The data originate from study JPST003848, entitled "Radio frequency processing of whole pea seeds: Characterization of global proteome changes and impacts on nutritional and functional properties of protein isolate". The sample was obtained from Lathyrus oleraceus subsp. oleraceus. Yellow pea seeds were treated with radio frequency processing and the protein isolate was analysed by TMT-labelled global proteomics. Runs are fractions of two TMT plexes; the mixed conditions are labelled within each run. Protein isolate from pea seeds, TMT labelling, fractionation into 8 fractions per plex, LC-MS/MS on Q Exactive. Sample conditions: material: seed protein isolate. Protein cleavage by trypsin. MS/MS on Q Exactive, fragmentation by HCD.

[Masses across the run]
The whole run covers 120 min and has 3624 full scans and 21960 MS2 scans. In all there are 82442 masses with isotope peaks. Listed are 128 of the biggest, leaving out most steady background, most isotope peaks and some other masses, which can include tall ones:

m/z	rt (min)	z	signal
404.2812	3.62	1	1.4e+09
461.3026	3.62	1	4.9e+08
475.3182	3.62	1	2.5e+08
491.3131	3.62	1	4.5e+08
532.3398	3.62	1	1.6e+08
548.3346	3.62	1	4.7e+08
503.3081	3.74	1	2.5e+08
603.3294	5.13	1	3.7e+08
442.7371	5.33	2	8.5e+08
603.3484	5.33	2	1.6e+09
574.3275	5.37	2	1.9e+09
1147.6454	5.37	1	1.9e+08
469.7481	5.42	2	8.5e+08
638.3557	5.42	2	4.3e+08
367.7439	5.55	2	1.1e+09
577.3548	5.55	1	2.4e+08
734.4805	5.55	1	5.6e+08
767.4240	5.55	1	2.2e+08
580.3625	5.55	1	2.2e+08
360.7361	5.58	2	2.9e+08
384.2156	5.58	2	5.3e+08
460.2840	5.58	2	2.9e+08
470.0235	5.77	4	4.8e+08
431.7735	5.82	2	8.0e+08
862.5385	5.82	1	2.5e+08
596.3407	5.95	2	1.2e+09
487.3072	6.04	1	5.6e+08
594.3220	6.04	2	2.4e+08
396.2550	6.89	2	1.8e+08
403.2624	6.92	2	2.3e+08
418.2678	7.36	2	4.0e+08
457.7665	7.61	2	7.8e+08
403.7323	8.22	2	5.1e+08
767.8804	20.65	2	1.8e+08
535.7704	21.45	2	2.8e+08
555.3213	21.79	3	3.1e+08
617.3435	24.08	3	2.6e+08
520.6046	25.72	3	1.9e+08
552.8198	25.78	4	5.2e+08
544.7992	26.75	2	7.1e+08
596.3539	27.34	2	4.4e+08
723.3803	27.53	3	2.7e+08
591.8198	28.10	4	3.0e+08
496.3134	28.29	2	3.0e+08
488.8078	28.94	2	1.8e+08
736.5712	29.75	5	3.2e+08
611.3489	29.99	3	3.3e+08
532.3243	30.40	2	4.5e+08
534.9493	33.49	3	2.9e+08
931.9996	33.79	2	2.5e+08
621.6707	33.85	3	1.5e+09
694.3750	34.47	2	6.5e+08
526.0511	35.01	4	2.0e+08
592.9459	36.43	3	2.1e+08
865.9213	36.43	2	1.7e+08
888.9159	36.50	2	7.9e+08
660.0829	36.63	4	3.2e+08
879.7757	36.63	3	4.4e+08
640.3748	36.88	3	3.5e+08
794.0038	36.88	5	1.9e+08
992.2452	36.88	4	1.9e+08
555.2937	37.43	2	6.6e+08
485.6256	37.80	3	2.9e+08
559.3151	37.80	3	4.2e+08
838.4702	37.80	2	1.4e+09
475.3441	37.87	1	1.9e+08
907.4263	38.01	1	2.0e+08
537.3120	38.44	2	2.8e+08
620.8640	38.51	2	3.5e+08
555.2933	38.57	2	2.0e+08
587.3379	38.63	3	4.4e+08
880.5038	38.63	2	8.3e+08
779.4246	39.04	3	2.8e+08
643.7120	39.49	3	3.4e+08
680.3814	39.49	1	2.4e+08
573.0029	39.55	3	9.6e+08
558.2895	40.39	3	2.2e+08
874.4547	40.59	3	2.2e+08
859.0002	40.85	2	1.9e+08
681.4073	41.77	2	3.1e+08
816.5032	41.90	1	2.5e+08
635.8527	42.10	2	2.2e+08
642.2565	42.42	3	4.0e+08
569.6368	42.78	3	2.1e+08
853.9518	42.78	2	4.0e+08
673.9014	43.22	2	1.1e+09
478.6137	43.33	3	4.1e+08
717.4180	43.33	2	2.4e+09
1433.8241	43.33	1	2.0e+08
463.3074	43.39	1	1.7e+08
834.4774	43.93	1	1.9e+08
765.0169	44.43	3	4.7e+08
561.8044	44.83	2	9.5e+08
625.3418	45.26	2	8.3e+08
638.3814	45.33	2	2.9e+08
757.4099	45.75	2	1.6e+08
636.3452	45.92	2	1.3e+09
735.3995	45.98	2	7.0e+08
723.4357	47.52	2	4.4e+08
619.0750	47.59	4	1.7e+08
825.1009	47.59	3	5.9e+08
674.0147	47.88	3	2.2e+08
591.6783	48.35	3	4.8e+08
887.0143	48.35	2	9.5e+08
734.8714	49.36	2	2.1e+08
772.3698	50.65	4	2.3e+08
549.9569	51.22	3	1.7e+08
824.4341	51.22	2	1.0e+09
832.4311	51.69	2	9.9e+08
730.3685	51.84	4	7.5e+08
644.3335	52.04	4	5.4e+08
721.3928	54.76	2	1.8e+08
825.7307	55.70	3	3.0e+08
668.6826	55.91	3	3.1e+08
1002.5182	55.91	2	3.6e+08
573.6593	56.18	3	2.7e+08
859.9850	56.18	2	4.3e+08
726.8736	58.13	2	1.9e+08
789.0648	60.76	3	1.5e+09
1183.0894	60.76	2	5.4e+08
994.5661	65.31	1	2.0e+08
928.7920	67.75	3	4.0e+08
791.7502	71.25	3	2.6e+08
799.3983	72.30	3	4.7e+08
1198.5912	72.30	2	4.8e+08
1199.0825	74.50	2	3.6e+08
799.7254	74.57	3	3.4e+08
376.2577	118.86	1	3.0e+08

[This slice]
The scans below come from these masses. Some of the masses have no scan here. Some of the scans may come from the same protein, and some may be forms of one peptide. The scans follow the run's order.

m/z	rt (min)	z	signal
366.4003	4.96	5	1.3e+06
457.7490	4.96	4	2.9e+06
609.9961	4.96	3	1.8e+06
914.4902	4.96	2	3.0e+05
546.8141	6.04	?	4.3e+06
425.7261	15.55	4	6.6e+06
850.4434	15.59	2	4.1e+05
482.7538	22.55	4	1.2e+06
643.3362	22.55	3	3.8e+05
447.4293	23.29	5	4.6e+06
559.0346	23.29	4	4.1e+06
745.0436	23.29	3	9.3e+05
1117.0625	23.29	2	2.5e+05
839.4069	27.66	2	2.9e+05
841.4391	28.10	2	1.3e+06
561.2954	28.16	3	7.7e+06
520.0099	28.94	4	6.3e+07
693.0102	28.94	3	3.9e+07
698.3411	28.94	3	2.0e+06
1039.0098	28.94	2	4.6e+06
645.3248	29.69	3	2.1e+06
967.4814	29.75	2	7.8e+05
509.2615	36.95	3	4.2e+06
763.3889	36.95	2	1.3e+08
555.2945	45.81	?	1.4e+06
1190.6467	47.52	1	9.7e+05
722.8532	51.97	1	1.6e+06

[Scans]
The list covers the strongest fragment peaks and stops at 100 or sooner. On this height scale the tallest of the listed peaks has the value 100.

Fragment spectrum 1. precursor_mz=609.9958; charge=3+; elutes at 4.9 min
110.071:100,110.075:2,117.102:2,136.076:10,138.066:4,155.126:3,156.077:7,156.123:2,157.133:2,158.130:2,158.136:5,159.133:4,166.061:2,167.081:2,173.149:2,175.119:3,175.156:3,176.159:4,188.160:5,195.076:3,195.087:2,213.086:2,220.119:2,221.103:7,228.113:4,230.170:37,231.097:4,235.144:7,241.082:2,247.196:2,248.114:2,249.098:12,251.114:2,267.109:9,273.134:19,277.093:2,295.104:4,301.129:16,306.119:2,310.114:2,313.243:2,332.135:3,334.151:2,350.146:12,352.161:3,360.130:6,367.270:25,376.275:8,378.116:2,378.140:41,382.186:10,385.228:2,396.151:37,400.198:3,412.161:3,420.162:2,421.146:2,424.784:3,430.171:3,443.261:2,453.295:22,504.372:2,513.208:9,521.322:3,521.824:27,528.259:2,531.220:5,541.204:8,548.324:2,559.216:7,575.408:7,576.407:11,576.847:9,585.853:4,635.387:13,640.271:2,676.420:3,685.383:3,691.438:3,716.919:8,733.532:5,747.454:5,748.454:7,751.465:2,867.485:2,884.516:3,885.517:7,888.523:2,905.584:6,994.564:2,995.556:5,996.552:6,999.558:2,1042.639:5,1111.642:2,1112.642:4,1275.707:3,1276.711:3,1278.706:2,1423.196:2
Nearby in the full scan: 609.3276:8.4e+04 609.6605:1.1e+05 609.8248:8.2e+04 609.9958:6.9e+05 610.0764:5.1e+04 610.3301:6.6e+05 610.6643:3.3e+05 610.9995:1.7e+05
What each peak is: Imm-H at 110.071, Imm-Y at 136.076, HG internal at 195.087, cleaved tag at 230.170, a2 at 231.097, b2-H2O at 241.082, EH-H2O internal at 249.098, EH internal at 267.109, HY-CO internal at 273.134, HY internal at 301.129, HGD internal at 310.114, y2²⁺ at 367.270, y1 at 376.275, b3-H2O at 378.140, b3 at 396.151, HYV internal at 400.198, EHY-H2O internal at 412.161, y3²⁺ at 424.784, EHY internal at 430.171, y4²⁺ at 453.295, y5²⁺ at 521.824, HYVQ internal at 528.259, a4 at 531.220, b4-H2O at 541.204, b4 at 559.216, y6-H2O²⁺ at 576.847, y6²⁺ at 585.853, y7²⁺ at 635.387, b5-H2O at 640.271, y8²⁺ at 716.919, y2 at 733.532, y4 at 905.584, y5 at 1042.639
Potential peptides:
1. EEHYVQHGDK(tmt)K(tmt) (99%)
Source protein: Dehydrin (KIW84_011009, A0A9D4YMF5)

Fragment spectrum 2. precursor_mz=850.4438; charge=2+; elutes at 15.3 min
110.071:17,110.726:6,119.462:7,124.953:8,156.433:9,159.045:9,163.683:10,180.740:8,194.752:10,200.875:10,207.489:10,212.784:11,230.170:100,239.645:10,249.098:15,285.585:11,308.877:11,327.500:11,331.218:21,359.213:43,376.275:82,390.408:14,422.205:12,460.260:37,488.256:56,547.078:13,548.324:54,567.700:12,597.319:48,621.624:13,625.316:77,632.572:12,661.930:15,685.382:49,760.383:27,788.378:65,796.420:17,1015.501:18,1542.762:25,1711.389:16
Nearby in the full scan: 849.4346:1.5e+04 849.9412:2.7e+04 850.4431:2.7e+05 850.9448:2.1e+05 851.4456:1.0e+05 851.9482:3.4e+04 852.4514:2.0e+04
What each peak is: Imm-H at 110.071, cleaved tag at 230.170, a1 at 331.218, b1 at 359.213, y1 at 376.275, a2 at 460.260, b2 at 488.256, y3 at 548.324, a3 at 597.319, b3 at 625.316, y4 at 685.382, a4 at 760.383, b4 at 788.378, y5-NH3 at 796.420, b6 at 1015.501
Potential peptides:
1. (tmt)-EEHYVQHGDK(tmt) (99%)
Source protein: Dehydrin (KIW84_011009, A0A9D4YMF5)

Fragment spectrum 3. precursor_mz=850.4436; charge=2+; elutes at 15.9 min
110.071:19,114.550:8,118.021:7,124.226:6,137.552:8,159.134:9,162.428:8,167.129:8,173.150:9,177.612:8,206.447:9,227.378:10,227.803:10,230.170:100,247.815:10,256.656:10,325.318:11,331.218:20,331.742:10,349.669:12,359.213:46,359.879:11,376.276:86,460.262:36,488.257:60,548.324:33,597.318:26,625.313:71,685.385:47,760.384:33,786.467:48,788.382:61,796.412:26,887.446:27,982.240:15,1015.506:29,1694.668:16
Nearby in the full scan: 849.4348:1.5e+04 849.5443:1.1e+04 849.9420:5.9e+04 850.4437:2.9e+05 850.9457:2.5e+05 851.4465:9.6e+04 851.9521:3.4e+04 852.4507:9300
Same precursor as scan 2. Shared peaks include that scan's b1, b2, b3, b4, b6, y1, y3 and y4.
What each peak is: Imm-H at 110.071, cleaved tag at 230.170, a1 at 331.218, b1 at 359.213, y1 at 376.276, a2 at 460.262, b2 at 488.257, y3 at 548.324, a3 at 597.318, b3 at 625.313, y4 at 685.385, a4 at 760.384, b4 at 788.382, y5-NH3 at 796.412, b5 at 887.446, b6 at 1015.506
Potential peptides:
1. (tmt)-EEHYVQHGDK(tmt) (99%)
Source protein: Dehydrin (KIW84_011009, A0A9D4YMF5)

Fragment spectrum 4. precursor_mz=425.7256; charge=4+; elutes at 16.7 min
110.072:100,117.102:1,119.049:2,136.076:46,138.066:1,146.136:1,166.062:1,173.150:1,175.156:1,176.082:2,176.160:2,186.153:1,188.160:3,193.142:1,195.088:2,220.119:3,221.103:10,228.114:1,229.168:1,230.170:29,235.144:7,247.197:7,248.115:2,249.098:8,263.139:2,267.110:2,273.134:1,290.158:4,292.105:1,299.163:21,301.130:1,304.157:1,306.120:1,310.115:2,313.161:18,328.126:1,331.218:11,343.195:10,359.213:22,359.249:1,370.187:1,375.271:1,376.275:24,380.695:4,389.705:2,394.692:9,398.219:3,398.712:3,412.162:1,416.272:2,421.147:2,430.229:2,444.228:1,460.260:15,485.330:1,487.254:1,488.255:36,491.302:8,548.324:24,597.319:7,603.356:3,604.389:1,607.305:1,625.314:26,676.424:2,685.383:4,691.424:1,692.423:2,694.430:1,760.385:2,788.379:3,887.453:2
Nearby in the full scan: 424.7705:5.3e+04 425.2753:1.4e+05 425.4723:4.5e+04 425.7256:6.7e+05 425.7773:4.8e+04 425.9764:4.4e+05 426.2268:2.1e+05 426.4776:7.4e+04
The same neutral mass as scan 2, in a different charge state. Shared peaks include that scan's b1, b2, b3, b4, y1, y3 and y4.
What each peak is: Imm-H at 110.072, Imm-Y at 136.076, HG internal at 195.088, cleaved tag at 230.170, YV-CO internal at 235.144, EH-H2O internal at 249.098, YV internal at 263.139, EH internal at 267.110, HY-CO internal at 273.134, HY internal at 301.130, b3-H2O²⁺ at 304.157, HGD internal at 310.115, b3²⁺ at 313.161, a1 at 331.218, y4²⁺ at 343.195, b1 at 359.213, y1-NH3 at 359.249, y1 at 376.275, b4²⁺ at 394.692, y5-H2O²⁺ at 398.219, y5-NH3²⁺ at 398.712, b5²⁺ at 444.228, a2 at 460.260, b2 at 488.255, y2 at 491.302, y3 at 548.324, a3 at 597.319, b3-H2O at 607.305, b3 at 625.314, y4 at 685.383, a4 at 760.385, b4 at 788.379, b5 at 887.453
Potential peptides:
1. (tmt)-EEHYVQHGDK(tmt) (99%)
Source protein: Dehydrin (KIW84_011009, A0A9D4YMF5)

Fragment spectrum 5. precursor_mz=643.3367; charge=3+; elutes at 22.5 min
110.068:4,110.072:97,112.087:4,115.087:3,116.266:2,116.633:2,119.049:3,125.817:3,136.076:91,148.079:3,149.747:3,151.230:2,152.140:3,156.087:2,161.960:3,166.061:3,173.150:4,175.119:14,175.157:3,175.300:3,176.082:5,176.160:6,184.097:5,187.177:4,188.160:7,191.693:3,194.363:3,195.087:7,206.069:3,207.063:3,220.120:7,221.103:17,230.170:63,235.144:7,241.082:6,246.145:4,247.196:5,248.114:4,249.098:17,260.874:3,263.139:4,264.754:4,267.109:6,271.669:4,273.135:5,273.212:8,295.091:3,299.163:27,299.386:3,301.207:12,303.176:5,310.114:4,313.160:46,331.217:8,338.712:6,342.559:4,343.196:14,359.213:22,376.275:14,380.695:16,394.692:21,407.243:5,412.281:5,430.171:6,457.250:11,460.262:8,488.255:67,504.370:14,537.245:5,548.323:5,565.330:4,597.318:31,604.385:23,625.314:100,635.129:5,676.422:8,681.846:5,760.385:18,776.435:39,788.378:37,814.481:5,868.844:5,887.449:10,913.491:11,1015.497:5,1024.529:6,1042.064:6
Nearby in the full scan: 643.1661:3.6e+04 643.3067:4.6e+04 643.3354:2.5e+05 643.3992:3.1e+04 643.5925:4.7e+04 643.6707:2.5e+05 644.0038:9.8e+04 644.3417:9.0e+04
Compared with scan 4, this peptide measures about 228.11 Da heavier. Shared peaks include that scan's b1, b2, b3, b3²⁺, b4, b4²⁺, b5 and y1. Moved by the same mass, divided by the ion's charge: scan 4's y3 to 776.435 (y4 here), y4 to 913.491 (y5 here), y4²⁺ to 457.250 (y5²⁺ here).
What each peak is: Imm-H at 110.072, Imm-Y at 136.076, HG internal at 195.087, cleaved tag at 230.170, YV-CO internal at 235.144, EH-H2O internal at 249.098, YV internal at 263.139, EH internal at 267.109, HGD internal at 310.114, b3²⁺ at 313.160, a1 at 331.217, b1 at 359.213, y1 at 376.275, b4²⁺ at 394.692, EHY internal at 430.171, y5²⁺ at 457.250, a2 at 460.262, b2 at 488.255, a3 at 597.318, y2 at 604.385, b3 at 625.314, a4 at 760.385, y4 at 776.435, b4 at 788.378, b5 at 887.449, y5 at 913.491, b6 at 1015.497, y6-NH3 at 1024.529
Potential peptides:
1. (tmt)-EEHYVQHGDK(succ)K(tmt) (85%)
Source protein: Dehydrin (KIW84_011009, A0A9D4YMF5)

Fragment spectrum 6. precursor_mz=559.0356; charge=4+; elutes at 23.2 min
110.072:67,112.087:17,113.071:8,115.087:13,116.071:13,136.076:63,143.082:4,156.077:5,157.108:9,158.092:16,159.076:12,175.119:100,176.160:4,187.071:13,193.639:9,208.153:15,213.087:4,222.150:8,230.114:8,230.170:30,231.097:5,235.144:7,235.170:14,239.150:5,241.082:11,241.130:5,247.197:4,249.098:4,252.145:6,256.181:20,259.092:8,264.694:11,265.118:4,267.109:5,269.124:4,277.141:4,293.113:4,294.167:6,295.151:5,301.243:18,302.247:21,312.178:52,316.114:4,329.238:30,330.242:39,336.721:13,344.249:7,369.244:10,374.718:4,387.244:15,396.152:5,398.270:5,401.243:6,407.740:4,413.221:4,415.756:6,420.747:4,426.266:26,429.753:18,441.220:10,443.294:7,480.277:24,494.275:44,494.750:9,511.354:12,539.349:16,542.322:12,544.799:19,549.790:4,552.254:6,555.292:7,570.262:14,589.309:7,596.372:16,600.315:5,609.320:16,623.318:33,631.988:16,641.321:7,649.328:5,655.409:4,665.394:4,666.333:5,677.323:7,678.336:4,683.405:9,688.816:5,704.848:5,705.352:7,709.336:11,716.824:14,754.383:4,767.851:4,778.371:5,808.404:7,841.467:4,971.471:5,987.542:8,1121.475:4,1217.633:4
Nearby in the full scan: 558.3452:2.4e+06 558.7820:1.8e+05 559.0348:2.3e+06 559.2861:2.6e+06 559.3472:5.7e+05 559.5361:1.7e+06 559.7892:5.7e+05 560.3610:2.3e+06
What each peak is: Imm-H at 110.072, Imm-R-NH3 at 112.087, Imm-Y at 136.076, y1-H2O at 157.108, y1-NH3 at 158.092, TG internal at 159.076, y1 at 175.119, GE internal at 187.071, b1²⁺ at 193.639, b2²⁺ at 222.150, cleaved tag at 230.170, EE-CO internal at 231.097, EE-H2O internal at 241.082, EH-H2O internal at 249.098, EE internal at 259.092, EY-CO internal at 265.118, EH internal at 267.109, EY internal at 293.113, y2-H2O at 294.167, y2-NH3 at 295.151, y2 at 312.178, GEE internal at 316.114, EEH internal at 396.152, b6²⁺ at 401.243, y6²⁺ at 413.221, b7-H2O²⁺ at 420.747, b2-NH3 at 426.266, b7²⁺ at 429.753, y3 at 441.220, b2 at 443.294, b8²⁺ at 494.275, y7²⁺ at 494.750, b3-NH3 at 539.349, b9-H2O²⁺ at 549.790, y4-H2O at 552.254, b13³⁺ at 555.292, y4 at 570.262, b4-NH3 at 596.372, b10²⁺ at 623.318, b15³⁺ at 641.321, b5-NH3 at 683.405, b11²⁺ at 704.848, b11²⁺ M+1 at 705.352, y5-NH3 at 709.336, y11²⁺ at 716.824, b12²⁺ at 754.383, y6-NH3 at 808.404, b7-NH3 at 841.467, y7-NH3 at 971.471, b8 at 987.542
Potential peptides:
1. (tmt)-RGIGSTGEEEYVREEHR (99%)
Source protein: Dehydrin (KIW84_011009, A0A9D4YMF5)

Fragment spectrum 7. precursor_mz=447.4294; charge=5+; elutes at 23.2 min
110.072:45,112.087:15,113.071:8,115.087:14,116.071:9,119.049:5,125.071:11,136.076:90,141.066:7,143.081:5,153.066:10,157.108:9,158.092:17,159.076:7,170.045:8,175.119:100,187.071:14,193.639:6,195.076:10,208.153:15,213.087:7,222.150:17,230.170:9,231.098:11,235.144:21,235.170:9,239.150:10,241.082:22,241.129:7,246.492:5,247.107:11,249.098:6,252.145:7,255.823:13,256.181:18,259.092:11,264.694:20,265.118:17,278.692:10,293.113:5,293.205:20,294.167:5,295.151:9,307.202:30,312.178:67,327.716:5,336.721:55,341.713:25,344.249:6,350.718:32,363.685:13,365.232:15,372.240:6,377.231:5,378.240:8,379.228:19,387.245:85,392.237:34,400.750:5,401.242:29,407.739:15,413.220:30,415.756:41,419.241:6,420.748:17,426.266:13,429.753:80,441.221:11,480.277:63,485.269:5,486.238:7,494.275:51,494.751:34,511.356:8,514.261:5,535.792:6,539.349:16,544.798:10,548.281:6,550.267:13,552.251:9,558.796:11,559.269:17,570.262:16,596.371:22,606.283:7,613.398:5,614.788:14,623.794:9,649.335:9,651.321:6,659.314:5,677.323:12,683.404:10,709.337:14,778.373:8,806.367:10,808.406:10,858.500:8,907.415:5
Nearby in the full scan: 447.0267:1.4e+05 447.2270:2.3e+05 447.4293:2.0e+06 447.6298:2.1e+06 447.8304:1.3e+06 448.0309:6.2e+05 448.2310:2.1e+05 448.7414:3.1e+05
The same neutral mass as scan 6, at another charge and at about the same time. Recurring here: that scan's b7²⁺, b8²⁺, y1, y2, y3, y4, y6²⁺ and y7²⁺.
What each peak is: Imm-H at 110.072, Imm-R-NH3 at 112.087, Imm-Y at 136.076, TG-H2O internal at 141.066, y1-H2O at 157.108, y1-NH3 at 158.092, TG internal at 159.076, y1 at 175.119, GE internal at 187.071, b1²⁺ at 193.639, b2²⁺ at 222.150, cleaved tag at 230.170, EE-CO internal at 231.098, EE-H2O internal at 241.082, EE internal at 259.092, EY-CO internal at 265.118, b3²⁺ at 278.692, EY internal at 293.113, y2-H2O at 294.167, y2-NH3 at 295.151, b4²⁺ at 307.202, y2 at 312.178, b5-H2O²⁺ at 341.713, b5²⁺ at 350.718, y5²⁺ at 363.685, b6-H2O²⁺ at 392.237, b6²⁺ at 401.242, y6²⁺ at 413.220, YVR internal at 419.241, b7-H2O²⁺ at 420.748, b2-NH3 at 426.266, b7²⁺ at 429.753, y3 at 441.221, b8-H2O²⁺ at 485.269, y7-NH3²⁺ at 486.238, b8²⁺ at 494.275, y7²⁺ at 494.751, VREE internal at 514.261, b3-NH3 at 539.349, EYVR internal at 548.281, y8-H2O²⁺ at 550.267, y4-H2O at 552.251, b9²⁺ at 558.796, y8²⁺ at 559.269, y4 at 570.262, b4-NH3 at 596.371, b4 at 613.398, y9-H2O²⁺ at 614.788, y9²⁺ at 623.794, b5-NH3 at 683.404, y5-NH3 at 709.337, y6-NH3 at 808.406, b7 at 858.500
Potential peptides:
1. (tmt)-RGIGSTGEEEYVREEHR (99%)
Source protein: Dehydrin (KIW84_011009, A0A9D4YMF5)

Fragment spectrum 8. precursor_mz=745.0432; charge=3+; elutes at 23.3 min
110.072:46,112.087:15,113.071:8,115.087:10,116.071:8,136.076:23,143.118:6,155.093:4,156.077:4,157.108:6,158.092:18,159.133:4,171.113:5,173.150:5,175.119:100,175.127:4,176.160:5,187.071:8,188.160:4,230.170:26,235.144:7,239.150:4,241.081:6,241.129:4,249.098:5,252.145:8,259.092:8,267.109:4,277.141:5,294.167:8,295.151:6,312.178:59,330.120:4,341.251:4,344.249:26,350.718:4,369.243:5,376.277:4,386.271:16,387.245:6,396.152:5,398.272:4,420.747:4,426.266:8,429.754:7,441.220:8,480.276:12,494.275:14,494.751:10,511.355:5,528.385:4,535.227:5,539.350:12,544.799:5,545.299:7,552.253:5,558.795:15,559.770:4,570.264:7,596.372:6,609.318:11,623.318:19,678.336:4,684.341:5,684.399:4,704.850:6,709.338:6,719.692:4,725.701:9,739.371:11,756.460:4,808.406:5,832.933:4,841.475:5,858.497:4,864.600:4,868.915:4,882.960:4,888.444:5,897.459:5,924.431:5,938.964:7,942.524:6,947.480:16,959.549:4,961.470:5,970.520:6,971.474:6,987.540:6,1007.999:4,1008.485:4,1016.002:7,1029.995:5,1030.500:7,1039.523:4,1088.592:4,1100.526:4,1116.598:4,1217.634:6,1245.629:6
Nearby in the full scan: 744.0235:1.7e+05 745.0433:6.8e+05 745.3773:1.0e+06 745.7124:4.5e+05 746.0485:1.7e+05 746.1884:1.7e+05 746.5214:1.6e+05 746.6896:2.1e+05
Same neutral mass as scan 7, at another charge and at about the same time. Shared peaks include that scan's b7²⁺, b8²⁺, b9²⁺, y1, y2, y3, y4 and y7²⁺.
What each peak is: Imm-H at 110.072, Imm-R-NH3 at 112.087, Imm-Y at 136.076, GI-CO internal at 143.118, y1-H2O at 157.108, y1-NH3 at 158.092, GI internal at 171.113, y1 at 175.119, GE internal at 187.071, cleaved tag at 230.170, EE-H2O internal at 241.081, EH-H2O internal at 249.098, EE internal at 259.092, EH internal at 267.109, y2-H2O at 294.167, y2-NH3 at 295.151, y2 at 312.178, b5²⁺ at 350.718, b1 at 386.271, EEH internal at 396.152, b7-H2O²⁺ at 420.747, b2-NH3 at 426.266, b7²⁺ at 429.754, y3 at 441.220, b8²⁺ at 494.275, y7²⁺ at 494.751, a3 at 528.385, b3-NH3 at 539.350, y4-H2O at 552.253, b9²⁺ at 558.795, y4 at 570.264, b4-NH3 at 596.372, b10²⁺ at 623.318, b11²⁺ at 704.850, y5-NH3 at 709.338, p-NH3³⁺ at 739.371, y6-NH3 at 808.406, b7-NH3 at 841.475, b7 at 858.497, b14-NH3²⁺ at 888.444, y16²⁺ at 924.431, a8 at 959.549, b15²⁺ at 961.470, b8-NH3 at 970.520, y7-NH3 at 971.474, b8 at 987.540, b16²⁺ at 1029.995, b16²⁺ M+1 at 1030.500, a10 at 1217.634, b10 at 1245.629
Potential peptides:
1. (tmt)-RGIGSTGEEEYVREEHR (99%)
Source protein: Dehydrin (KIW84_011009, A0A9D4YMF5)

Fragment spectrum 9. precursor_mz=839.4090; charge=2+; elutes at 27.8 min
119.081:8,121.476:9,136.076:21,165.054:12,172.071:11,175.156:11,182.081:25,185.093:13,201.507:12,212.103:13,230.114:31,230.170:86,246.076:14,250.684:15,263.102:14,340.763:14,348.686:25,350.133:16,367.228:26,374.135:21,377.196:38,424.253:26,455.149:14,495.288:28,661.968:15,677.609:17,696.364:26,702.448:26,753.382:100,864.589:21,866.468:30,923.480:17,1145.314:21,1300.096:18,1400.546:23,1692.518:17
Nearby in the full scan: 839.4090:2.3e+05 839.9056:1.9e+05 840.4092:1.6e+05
What each peak is: Imm-Y at 136.076, GN internal at 172.071, y1 at 182.081, TQ-H2O internal at 212.103, TQ internal at 230.114, cleaved tag at 230.170, b1 at 367.228, b7²⁺ at 377.196, b2 at 424.253, b3 at 495.288, b6 at 696.364, b7 at 753.382, b8 at 866.468, b9 at 923.480
Potential peptides:
1. (tmt)-HGASGGGIGNTTQEY (99%)
Source protein: Dehydrin (KIW84_011009, A0A9D4YMF5)

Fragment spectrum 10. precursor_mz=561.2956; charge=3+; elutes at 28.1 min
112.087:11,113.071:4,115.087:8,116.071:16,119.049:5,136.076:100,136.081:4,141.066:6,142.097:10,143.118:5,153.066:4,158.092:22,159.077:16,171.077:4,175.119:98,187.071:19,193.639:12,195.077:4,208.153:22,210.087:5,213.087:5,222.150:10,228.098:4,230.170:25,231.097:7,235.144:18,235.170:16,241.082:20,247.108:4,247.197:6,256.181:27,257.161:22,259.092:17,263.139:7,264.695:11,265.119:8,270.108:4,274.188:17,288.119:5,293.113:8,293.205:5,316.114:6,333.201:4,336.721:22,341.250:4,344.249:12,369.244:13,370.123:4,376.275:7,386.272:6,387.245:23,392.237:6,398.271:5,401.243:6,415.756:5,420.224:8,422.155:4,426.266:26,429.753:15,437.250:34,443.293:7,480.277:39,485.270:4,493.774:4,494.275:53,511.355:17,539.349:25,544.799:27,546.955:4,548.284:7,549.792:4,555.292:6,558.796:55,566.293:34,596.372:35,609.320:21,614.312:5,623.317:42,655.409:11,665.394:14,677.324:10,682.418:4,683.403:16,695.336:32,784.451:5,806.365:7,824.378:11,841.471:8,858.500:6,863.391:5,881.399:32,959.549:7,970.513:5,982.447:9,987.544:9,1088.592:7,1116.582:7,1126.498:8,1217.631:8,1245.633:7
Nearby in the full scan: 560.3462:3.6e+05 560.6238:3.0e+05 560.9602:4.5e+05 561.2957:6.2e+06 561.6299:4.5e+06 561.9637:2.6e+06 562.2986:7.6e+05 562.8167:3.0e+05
Relative to scan 8, this peptide measures about 551.24 Da lighter. The peaks in common include scan 8's b7, b7²⁺, b8, b8²⁺, b9²⁺, b10, b10²⁺ and y1.
What each peak is: Imm-R-NH3 at 112.087, Imm-Y at 136.076, TG-H2O internal at 141.066, y1-NH3 at 158.092, TG internal at 159.077, y1 at 175.119, GE internal at 187.071, b1²⁺ at 193.639, b2²⁺ at 222.150, cleaved tag at 230.170, EE-CO internal at 231.097, YV-CO internal at 235.144, EE-H2O internal at 241.082, y2-NH3 at 257.161, EE internal at 259.092, YV internal at 263.139, EY-CO internal at 265.119, TGE-H2O internal at 270.108, y2 at 274.188, TGE internal at 288.119, EY internal at 293.113, GEE internal at 316.114, b1 at 386.272, b6-H2O²⁺ at 392.237, b6²⁺ at 401.243, y3-NH3 at 420.224, EEY internal at 422.155, b2-NH3 at 426.266, b7²⁺ at 429.753, y3 at 437.250, b2 at 443.293, b8-H2O²⁺ at 485.270, b8²⁺ at 494.275, b3-NH3 at 539.349, y4-H2O at 548.284, b9-H2O²⁺ at 549.792, p-H2O³⁺ at 555.292, b9²⁺ at 558.796, y4 at 566.293, b4-NH3 at 596.372, b10-H2O²⁺ at 614.312, b10²⁺ at 623.317, y5-H2O at 677.324, b5-H2O at 682.418, b5-NH3 at 683.403, y5 at 695.336, b6-NH3 at 784.451, y6-H2O at 806.365, y6 at 824.378, b7-NH3 at 841.471, b7 at 858.500, y7-H2O at 863.391, y7 at 881.399, a8 at 959.549, b8-NH3 at 970.513, y8 at 982.447, b8 at 987.544, a9 at 1088.592, b9 at 1116.582, y10 at 1126.498, a10 at 1217.631, b10 at 1245.633
Potential peptides:
1. (tmt)-RGIGSTGEEEYVR (99%)
Source protein: Dehydrin (KIW84_011009, A0A9D4YMF5)

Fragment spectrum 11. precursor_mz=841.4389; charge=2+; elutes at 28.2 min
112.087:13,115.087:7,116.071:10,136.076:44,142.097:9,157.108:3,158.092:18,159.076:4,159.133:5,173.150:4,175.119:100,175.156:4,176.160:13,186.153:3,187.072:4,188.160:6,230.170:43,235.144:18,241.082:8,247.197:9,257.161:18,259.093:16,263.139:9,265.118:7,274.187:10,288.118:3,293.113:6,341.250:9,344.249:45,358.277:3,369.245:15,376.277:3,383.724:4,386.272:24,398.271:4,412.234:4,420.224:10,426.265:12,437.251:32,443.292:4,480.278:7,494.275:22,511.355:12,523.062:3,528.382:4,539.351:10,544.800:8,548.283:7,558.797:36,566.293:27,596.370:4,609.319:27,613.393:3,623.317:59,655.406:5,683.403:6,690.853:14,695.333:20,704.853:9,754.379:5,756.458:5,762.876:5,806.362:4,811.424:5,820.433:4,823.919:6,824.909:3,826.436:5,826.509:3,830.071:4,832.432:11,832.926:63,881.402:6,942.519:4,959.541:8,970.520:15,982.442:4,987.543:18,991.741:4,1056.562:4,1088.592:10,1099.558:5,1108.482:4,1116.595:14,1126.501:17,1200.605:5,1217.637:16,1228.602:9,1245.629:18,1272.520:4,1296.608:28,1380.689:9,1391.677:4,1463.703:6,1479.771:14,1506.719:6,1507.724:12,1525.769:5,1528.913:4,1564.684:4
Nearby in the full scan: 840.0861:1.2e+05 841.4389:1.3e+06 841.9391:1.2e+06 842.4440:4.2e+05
Same neutral mass as scan 10, at another charge and at about the same time. The peaks in common include scan 10's y1, y2, y3, y4, y5, y7, y8 and y10.
What each peak is: Imm-R-NH3 at 112.087, Imm-Y at 136.076, y1-H2O at 157.108, y1-NH3 at 158.092, TG internal at 159.076, y1 at 175.119, GE internal at 187.072, cleaved tag at 230.170, YV-CO internal at 235.144, EE-H2O internal at 241.082, y2-NH3 at 257.161, EE internal at 259.093, YV internal at 263.139, EY-CO internal at 265.118, y2 at 274.187, TGE internal at 288.118, EY internal at 293.113, a1 at 358.277, b1 at 386.272, y3-NH3 at 420.224, b2-NH3 at 426.265, y3 at 437.251, b2 at 443.292, b8²⁺ at 494.275, a3 at 528.382, b3-NH3 at 539.351, y4-H2O at 548.283, b9²⁺ at 558.797, y4 at 566.293, b4-NH3 at 596.370, b4 at 613.393, b10²⁺ at 623.317, b5-NH3 at 683.403, y5 at 695.333, b11²⁺ at 704.853, b12²⁺ at 754.379, y6-H2O at 806.362, p-H2O²⁺ at 832.432, p-NH3²⁺ at 832.926, y7 at 881.402, a8 at 959.541, b8-NH3 at 970.520, y8 at 982.442, b8 at 987.543, b9-NH3 at 1099.558, y10-H2O at 1108.482, y10 at 1126.501, a10 at 1217.637, b10-NH3 at 1228.602, b10 at 1245.629, y12 at 1296.608
Potential peptides:
1. (tmt)-RGIGSTGEEEYVR (99%)
Source protein: Dehydrin (KIW84_011009, A0A9D4YMF5)

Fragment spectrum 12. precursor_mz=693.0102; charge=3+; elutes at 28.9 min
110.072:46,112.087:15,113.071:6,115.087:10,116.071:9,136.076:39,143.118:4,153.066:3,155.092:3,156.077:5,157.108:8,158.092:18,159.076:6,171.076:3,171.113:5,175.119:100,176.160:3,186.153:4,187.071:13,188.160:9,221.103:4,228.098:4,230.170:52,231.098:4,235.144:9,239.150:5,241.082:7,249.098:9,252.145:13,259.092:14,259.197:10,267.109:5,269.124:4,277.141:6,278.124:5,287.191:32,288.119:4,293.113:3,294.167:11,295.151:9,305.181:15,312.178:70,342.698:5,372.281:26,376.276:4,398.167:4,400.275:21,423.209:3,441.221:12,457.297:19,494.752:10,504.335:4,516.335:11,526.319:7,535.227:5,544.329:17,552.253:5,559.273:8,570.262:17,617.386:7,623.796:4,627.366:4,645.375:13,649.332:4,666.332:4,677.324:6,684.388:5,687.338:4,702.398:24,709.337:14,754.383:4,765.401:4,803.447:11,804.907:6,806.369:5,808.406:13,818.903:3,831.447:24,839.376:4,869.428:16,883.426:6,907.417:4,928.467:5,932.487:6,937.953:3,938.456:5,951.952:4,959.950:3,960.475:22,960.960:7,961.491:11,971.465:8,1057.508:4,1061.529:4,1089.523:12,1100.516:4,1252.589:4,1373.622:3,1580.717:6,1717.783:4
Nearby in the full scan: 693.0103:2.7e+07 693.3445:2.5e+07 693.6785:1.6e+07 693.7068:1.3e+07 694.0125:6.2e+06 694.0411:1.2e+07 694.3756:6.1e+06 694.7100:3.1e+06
Against scan 8, this peptide measures about 156.10 Da lighter. Shared peaks include scan 8's y1, y2, y3, y4 and y7²⁺. Shifted by that mass, divided by the ion's charge: that scan's b7 to 702.398 (b6 here), b8 to 831.447 (b7 here), b10 to 1089.523 (b9 here), b15²⁺ to 883.426 (b14²⁺ here), b16²⁺ to 951.952 (b15²⁺ here).
What each peak is: Imm-H at 110.072, Imm-R-NH3 at 112.087, Imm-Y at 136.076, IG-CO internal at 143.118, y1-H2O at 157.108, y1-NH3 at 158.092, TG internal at 159.076, IG internal at 171.113, y1 at 175.119, GE internal at 187.071, cleaved tag at 230.170, EE-CO internal at 231.098, EE-H2O internal at 241.082, EH-H2O internal at 249.098, EE internal at 259.092, a1 at 259.197, EH internal at 267.109, b1 at 287.191, TGE internal at 288.119, EY internal at 293.113, y2-H2O at 294.167, y2-NH3 at 295.151, y2 at 312.178, a2 at 372.281, b2 at 400.275, y3-H2O at 423.209, y3 at 441.221, b3 at 457.297, y7²⁺ at 494.752, a4 at 516.335, b4-H2O at 526.319, b4 at 544.329, y4-H2O at 552.253, y8²⁺ at 559.273, y4 at 570.262, a5 at 617.386, y9²⁺ at 623.796, b5-H2O at 627.366, b5 at 645.375, b6-H2O at 684.388, p-NH3³⁺ at 687.338, b6 at 702.398, y5-NH3 at 709.337, b12²⁺ at 754.383, a7 at 803.447, y6-NH3 at 808.406, b13²⁺ at 818.903, b7 at 831.447, y14²⁺ at 839.376, b14²⁺ at 883.426, a8 at 932.487, b15²⁺ at 951.952, b8 at 960.475, y7-NH3 at 971.465, a9 at 1061.529, b9 at 1089.523, y8-NH3 at 1100.516, b10 at 1252.589
Potential peptides:
1. (tmt)-GIGSTGEEEYVREEHR (99%)
Source protein: Dehydrin (KIW84_011009, A0A9D4YMF5)

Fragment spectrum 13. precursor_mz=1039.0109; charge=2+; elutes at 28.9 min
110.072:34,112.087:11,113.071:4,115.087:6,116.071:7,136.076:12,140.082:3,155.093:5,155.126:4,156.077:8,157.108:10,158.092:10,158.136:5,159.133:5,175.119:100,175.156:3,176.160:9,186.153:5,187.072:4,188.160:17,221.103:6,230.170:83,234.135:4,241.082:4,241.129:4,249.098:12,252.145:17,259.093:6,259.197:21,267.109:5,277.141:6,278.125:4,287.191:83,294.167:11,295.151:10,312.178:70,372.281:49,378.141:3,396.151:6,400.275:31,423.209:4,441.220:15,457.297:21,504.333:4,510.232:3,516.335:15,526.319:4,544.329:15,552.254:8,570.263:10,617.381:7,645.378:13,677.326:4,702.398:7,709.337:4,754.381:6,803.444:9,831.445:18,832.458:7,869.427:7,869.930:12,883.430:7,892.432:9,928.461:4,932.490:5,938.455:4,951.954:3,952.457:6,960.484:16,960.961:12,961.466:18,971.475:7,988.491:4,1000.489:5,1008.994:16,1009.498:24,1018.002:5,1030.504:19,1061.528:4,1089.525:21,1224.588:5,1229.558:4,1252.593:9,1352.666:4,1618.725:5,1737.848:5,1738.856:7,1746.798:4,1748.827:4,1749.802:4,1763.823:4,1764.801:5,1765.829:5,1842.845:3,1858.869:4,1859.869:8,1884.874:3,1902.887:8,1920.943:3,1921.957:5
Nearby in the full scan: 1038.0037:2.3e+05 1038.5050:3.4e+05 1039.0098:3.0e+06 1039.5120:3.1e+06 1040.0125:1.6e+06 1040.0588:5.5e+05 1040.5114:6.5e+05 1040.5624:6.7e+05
Same neutral mass as scan 12, in a different charge state and at about the same time. Shared peaks include scan 12's b10, b12²⁺, b14²⁺, b15²⁺, y1, y2, y3 and y4.
What each peak is: Imm-H at 110.072, Imm-R-NH3 at 112.087, Imm-Y at 136.076, y1-H2O at 157.108, y1-NH3 at 158.092, y1 at 175.119, GE internal at 187.072, cleaved tag at 230.170, EE-H2O internal at 241.082, EH-H2O internal at 249.098, EE internal at 259.093, a1 at 259.197, EH internal at 267.109, b1 at 287.191, y2-H2O at 294.167, y2-NH3 at 295.151, y2 at 312.178, a2 at 372.281, EEH-H2O internal at 378.141, EEH internal at 396.151, b2 at 400.275, y3-H2O at 423.209, y3 at 441.220, b3 at 457.297, a4 at 516.335, b4-H2O at 526.319, b4 at 544.329, y4-H2O at 552.254, y4 at 570.263, a5 at 617.381, b5 at 645.378, b6 at 702.398, y5-NH3 at 709.337, b12²⁺ at 754.381, a7 at 803.444, b7 at 831.445, b14²⁺ at 883.430, a8 at 932.490, b15²⁺ at 951.954, b15²⁺ M+1 at 952.457, b8 at 960.484, y7-NH3 at 971.475, y7 at 988.491, p-NH3²⁺ at 1030.504, a9 at 1061.528, b9 at 1089.525, a10 at 1224.588, y9-NH3 at 1229.558, b10 at 1252.593, a14 at 1737.848, a14 M+1 at 1738.856, b14-NH3 at 1748.827, b14 at 1765.829, b15 at 1902.887
Potential peptides:
1. (tmt)-GIGSTGEEEYVREEHR (99%)
Source protein: Dehydrin (KIW84_011009, A0A9D4YMF5)

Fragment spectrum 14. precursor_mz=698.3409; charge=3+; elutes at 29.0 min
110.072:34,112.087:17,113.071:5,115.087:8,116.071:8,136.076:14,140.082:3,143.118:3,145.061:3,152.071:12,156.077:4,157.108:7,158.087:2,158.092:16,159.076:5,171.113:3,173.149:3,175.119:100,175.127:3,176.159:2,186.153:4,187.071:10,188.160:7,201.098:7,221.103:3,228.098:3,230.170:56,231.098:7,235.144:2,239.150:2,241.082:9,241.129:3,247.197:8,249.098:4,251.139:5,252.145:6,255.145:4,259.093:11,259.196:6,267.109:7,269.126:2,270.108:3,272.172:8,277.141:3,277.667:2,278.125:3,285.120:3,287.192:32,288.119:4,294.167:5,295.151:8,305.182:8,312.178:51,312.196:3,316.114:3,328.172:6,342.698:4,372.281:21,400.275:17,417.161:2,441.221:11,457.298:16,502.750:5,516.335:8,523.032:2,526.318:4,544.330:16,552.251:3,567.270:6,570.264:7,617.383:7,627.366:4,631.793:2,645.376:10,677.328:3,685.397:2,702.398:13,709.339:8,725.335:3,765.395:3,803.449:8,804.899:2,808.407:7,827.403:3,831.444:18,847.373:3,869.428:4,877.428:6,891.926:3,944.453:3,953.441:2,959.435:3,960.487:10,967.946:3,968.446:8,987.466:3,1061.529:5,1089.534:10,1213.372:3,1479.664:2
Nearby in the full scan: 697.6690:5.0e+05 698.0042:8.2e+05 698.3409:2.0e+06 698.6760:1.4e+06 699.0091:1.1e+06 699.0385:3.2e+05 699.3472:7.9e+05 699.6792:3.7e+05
What each peak is: -
Potential peptides: no confident match

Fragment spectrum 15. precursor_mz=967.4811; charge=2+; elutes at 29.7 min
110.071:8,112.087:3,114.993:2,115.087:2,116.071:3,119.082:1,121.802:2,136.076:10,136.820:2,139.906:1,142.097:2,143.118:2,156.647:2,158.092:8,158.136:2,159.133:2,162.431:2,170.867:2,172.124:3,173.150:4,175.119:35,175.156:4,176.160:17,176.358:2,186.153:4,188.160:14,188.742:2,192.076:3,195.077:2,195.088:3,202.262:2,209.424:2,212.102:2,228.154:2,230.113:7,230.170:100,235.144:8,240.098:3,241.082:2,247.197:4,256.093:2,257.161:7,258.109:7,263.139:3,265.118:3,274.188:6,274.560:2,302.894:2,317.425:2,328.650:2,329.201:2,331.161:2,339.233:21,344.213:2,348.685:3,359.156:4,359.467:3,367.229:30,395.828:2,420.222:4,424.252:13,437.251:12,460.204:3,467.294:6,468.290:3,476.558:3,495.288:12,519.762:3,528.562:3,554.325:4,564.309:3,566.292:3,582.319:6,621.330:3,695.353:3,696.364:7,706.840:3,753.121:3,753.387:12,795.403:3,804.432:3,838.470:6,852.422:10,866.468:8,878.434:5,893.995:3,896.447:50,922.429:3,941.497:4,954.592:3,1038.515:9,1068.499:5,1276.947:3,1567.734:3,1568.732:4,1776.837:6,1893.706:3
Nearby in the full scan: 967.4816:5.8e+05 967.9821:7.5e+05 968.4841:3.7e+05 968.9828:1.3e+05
Compared with scan 9, this peptide measures about 256.14 Da heavier. Recurring here: that scan's b1, b2, b3, b6, b7 and b8.
What each peak is: Imm-H at 110.071, Imm-R-NH3 at 112.087, Imm-Y at 136.076, y1-NH3 at 158.092, y1 at 175.119, TQ-H2O internal at 212.102, TQ internal at 230.113, cleaved tag at 230.170, YV-CO internal at 235.144, QE-H2O internal at 240.098, y2-NH3 at 257.161, QE internal at 258.109, YV internal at 263.139, y2 at 274.188, TTQ internal at 331.161, a1 at 339.233, TQE internal at 359.156, b1 at 367.229, y3-NH3 at 420.222, b2 at 424.252, y3 at 437.251, TTQE internal at 460.204, a3 at 467.294, b3 at 495.288, b10²⁺ at 519.762, a4 at 554.325, b4-H2O at 564.309, y4 at 566.292, b4 at 582.319, b5-H2O at 621.330, b6 at 696.364, b7 at 753.387, y6 at 795.403, a8 at 838.470, b8 at 866.468, y7-H2O at 878.434, y7 at 896.447, b10 at 1038.515, y9 at 1068.499, y16 at 1567.734, y16 M+1 at 1568.732
Potential peptides:
1. (tmt)-HGASGGGIGN(deam)TTQEYVR (99%)
Source protein: Dehydrin (KIW84_011009, A0A9D4YMF5)

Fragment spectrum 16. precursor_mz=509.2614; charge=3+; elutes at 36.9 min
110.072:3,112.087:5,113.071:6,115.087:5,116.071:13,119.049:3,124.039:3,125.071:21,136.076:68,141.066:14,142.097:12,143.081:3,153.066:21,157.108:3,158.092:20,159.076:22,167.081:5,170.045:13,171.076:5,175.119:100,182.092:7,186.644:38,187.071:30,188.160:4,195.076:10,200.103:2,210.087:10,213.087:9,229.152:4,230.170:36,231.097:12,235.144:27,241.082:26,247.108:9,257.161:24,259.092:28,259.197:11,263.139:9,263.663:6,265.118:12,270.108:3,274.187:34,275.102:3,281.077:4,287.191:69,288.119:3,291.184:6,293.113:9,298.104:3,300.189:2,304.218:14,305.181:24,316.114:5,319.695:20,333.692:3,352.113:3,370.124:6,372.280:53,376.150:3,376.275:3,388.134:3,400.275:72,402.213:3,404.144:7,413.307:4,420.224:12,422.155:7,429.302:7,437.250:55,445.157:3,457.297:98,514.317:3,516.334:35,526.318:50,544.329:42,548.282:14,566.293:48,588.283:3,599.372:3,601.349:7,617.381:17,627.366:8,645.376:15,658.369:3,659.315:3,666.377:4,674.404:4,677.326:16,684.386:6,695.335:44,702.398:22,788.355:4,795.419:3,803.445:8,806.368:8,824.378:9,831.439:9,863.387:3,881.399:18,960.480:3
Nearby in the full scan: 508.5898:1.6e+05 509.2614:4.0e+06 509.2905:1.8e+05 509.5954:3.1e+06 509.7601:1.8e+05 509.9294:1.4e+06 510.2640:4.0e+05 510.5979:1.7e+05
Compared with scan 11, this peptide measures about 156.10 Da lighter. Shared peaks include that scan's y1, y2, y3, y4, y5 and y7. Moved by the same mass: that scan's b2 to 287.191 (b1 here), b4 to 457.297 (b3 here), b8 to 831.439 (b7 here).
What each peak is: Imm-R-NH3 at 112.087, Imm-Y at 136.076, TG-H2O internal at 141.066, y1-H2O at 157.108, y1-NH3 at 158.092, TG internal at 159.076, y1 at 175.119, GE internal at 187.071, cleaved tag at 230.170, EE-CO internal at 231.097, YV-CO internal at 235.144, EE-H2O internal at 241.082, y2-NH3 at 257.161, EE internal at 259.092, a1 at 259.197, YV internal at 263.139, EY-CO internal at 265.118, TGE-H2O internal at 270.108, y2 at 274.187, EY-H2O internal at 275.102, b1 at 287.191, TGE internal at 288.119, EY internal at 293.113, GEE-H2O internal at 298.104, GEE internal at 316.114, EEE-H2O internal at 370.124, a2 at 372.280, EEE internal at 388.134, b2 at 400.275, EEY-H2O internal at 404.144, y3-NH3 at 420.224, EEY internal at 422.155, a3 at 429.302, y3 at 437.250, GEEE internal at 445.157, b3 at 457.297, a4 at 516.334, b4-H2O at 526.318, b4 at 544.329, y4-H2O at 548.282, y4 at 566.293, a5 at 617.381, b5-H2O at 627.366, b5 at 645.376, a6 at 674.404, y5-H2O at 677.326, b6-H2O at 684.386, y5 at 695.335, b6 at 702.398, a7 at 803.445, y6-H2O at 806.368, y6 at 824.378, b7 at 831.439, y7-H2O at 863.387, y7 at 881.399, b8 at 960.480
Potential peptides:
1. (tmt)-GIGSTGEEEYVR (99%)
Source protein: Dehydrin (KIW84_011009, A0A9D4YMF5)

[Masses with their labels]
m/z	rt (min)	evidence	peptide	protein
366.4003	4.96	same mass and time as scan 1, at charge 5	EEHYVQHGDK(tmt)K(tmt)	Dehydrin (A0A9D4YMF5)
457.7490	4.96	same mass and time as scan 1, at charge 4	EEHYVQHGDK(tmt)K(tmt)	Dehydrin (A0A9D4YMF5)
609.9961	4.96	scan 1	EEHYVQHGDK(tmt)K(tmt)	Dehydrin (A0A9D4YMF5)
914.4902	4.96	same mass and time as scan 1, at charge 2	EEHYVQHGDK(tmt)K(tmt)	Dehydrin (A0A9D4YMF5)
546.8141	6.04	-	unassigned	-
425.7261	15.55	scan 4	(tmt)-EEHYVQHGDK(tmt)	Dehydrin (A0A9D4YMF5)
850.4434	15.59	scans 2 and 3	(tmt)-EEHYVQHGDK(tmt)	Dehydrin (A0A9D4YMF5)
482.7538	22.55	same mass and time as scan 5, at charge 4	(tmt)-EEHYVQHGDK(succ)K(tmt)	Dehydrin (A0A9D4YMF5)
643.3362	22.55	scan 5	(tmt)-EEHYVQHGDK(succ)K(tmt)	Dehydrin (A0A9D4YMF5)
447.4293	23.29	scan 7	(tmt)-RGIGSTGEEEYVREEHR	Dehydrin (A0A9D4YMF5)
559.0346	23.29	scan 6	(tmt)-RGIGSTGEEEYVREEHR	Dehydrin (A0A9D4YMF5)
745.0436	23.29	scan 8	(tmt)-RGIGSTGEEEYVREEHR	Dehydrin (A0A9D4YMF5)
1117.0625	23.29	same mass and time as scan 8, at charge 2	(tmt)-RGIGSTGEEEYVREEHR	Dehydrin (A0A9D4YMF5)
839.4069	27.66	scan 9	(tmt)-HGASGGGIGNTTQEY	Dehydrin (A0A9D4YMF5)
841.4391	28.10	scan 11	(tmt)-RGIGSTGEEEYVR	Dehydrin (A0A9D4YMF5)
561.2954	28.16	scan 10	(tmt)-RGIGSTGEEEYVR	Dehydrin (A0A9D4YMF5)
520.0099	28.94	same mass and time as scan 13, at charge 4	(tmt)-GIGSTGEEEYVREEHR	Dehydrin (A0A9D4YMF5)
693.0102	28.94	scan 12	(tmt)-GIGSTGEEEYVREEHR	Dehydrin (A0A9D4YMF5)
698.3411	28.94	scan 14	unassigned	-
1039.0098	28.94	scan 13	(tmt)-GIGSTGEEEYVREEHR	Dehydrin (A0A9D4YMF5)
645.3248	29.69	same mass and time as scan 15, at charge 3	(tmt)-HGASGGGIGN(deam)TTQEYVR	Dehydrin (A0A9D4YMF5)
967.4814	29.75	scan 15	(tmt)-HGASGGGIGN(deam)TTQEYVR	Dehydrin (A0A9D4YMF5)
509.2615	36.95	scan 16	(tmt)-GIGSTGEEEYVR	Dehydrin (A0A9D4YMF5)
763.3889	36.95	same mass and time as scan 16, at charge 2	(tmt)-GIGSTGEEEYVR	Dehydrin (A0A9D4YMF5)
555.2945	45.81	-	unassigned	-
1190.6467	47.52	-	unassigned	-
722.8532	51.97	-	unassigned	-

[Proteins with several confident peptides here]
- Scans 1, 2, 3, 4, 5, 6, 7, 8, 9, 10, 11, 12, 13, 15 and 16: 8 peptides of Dehydrin (KIW84_011009, A0A9D4YMF5). These scans cover residues 113-123, 266-282 and 286-302 of its 324 residues.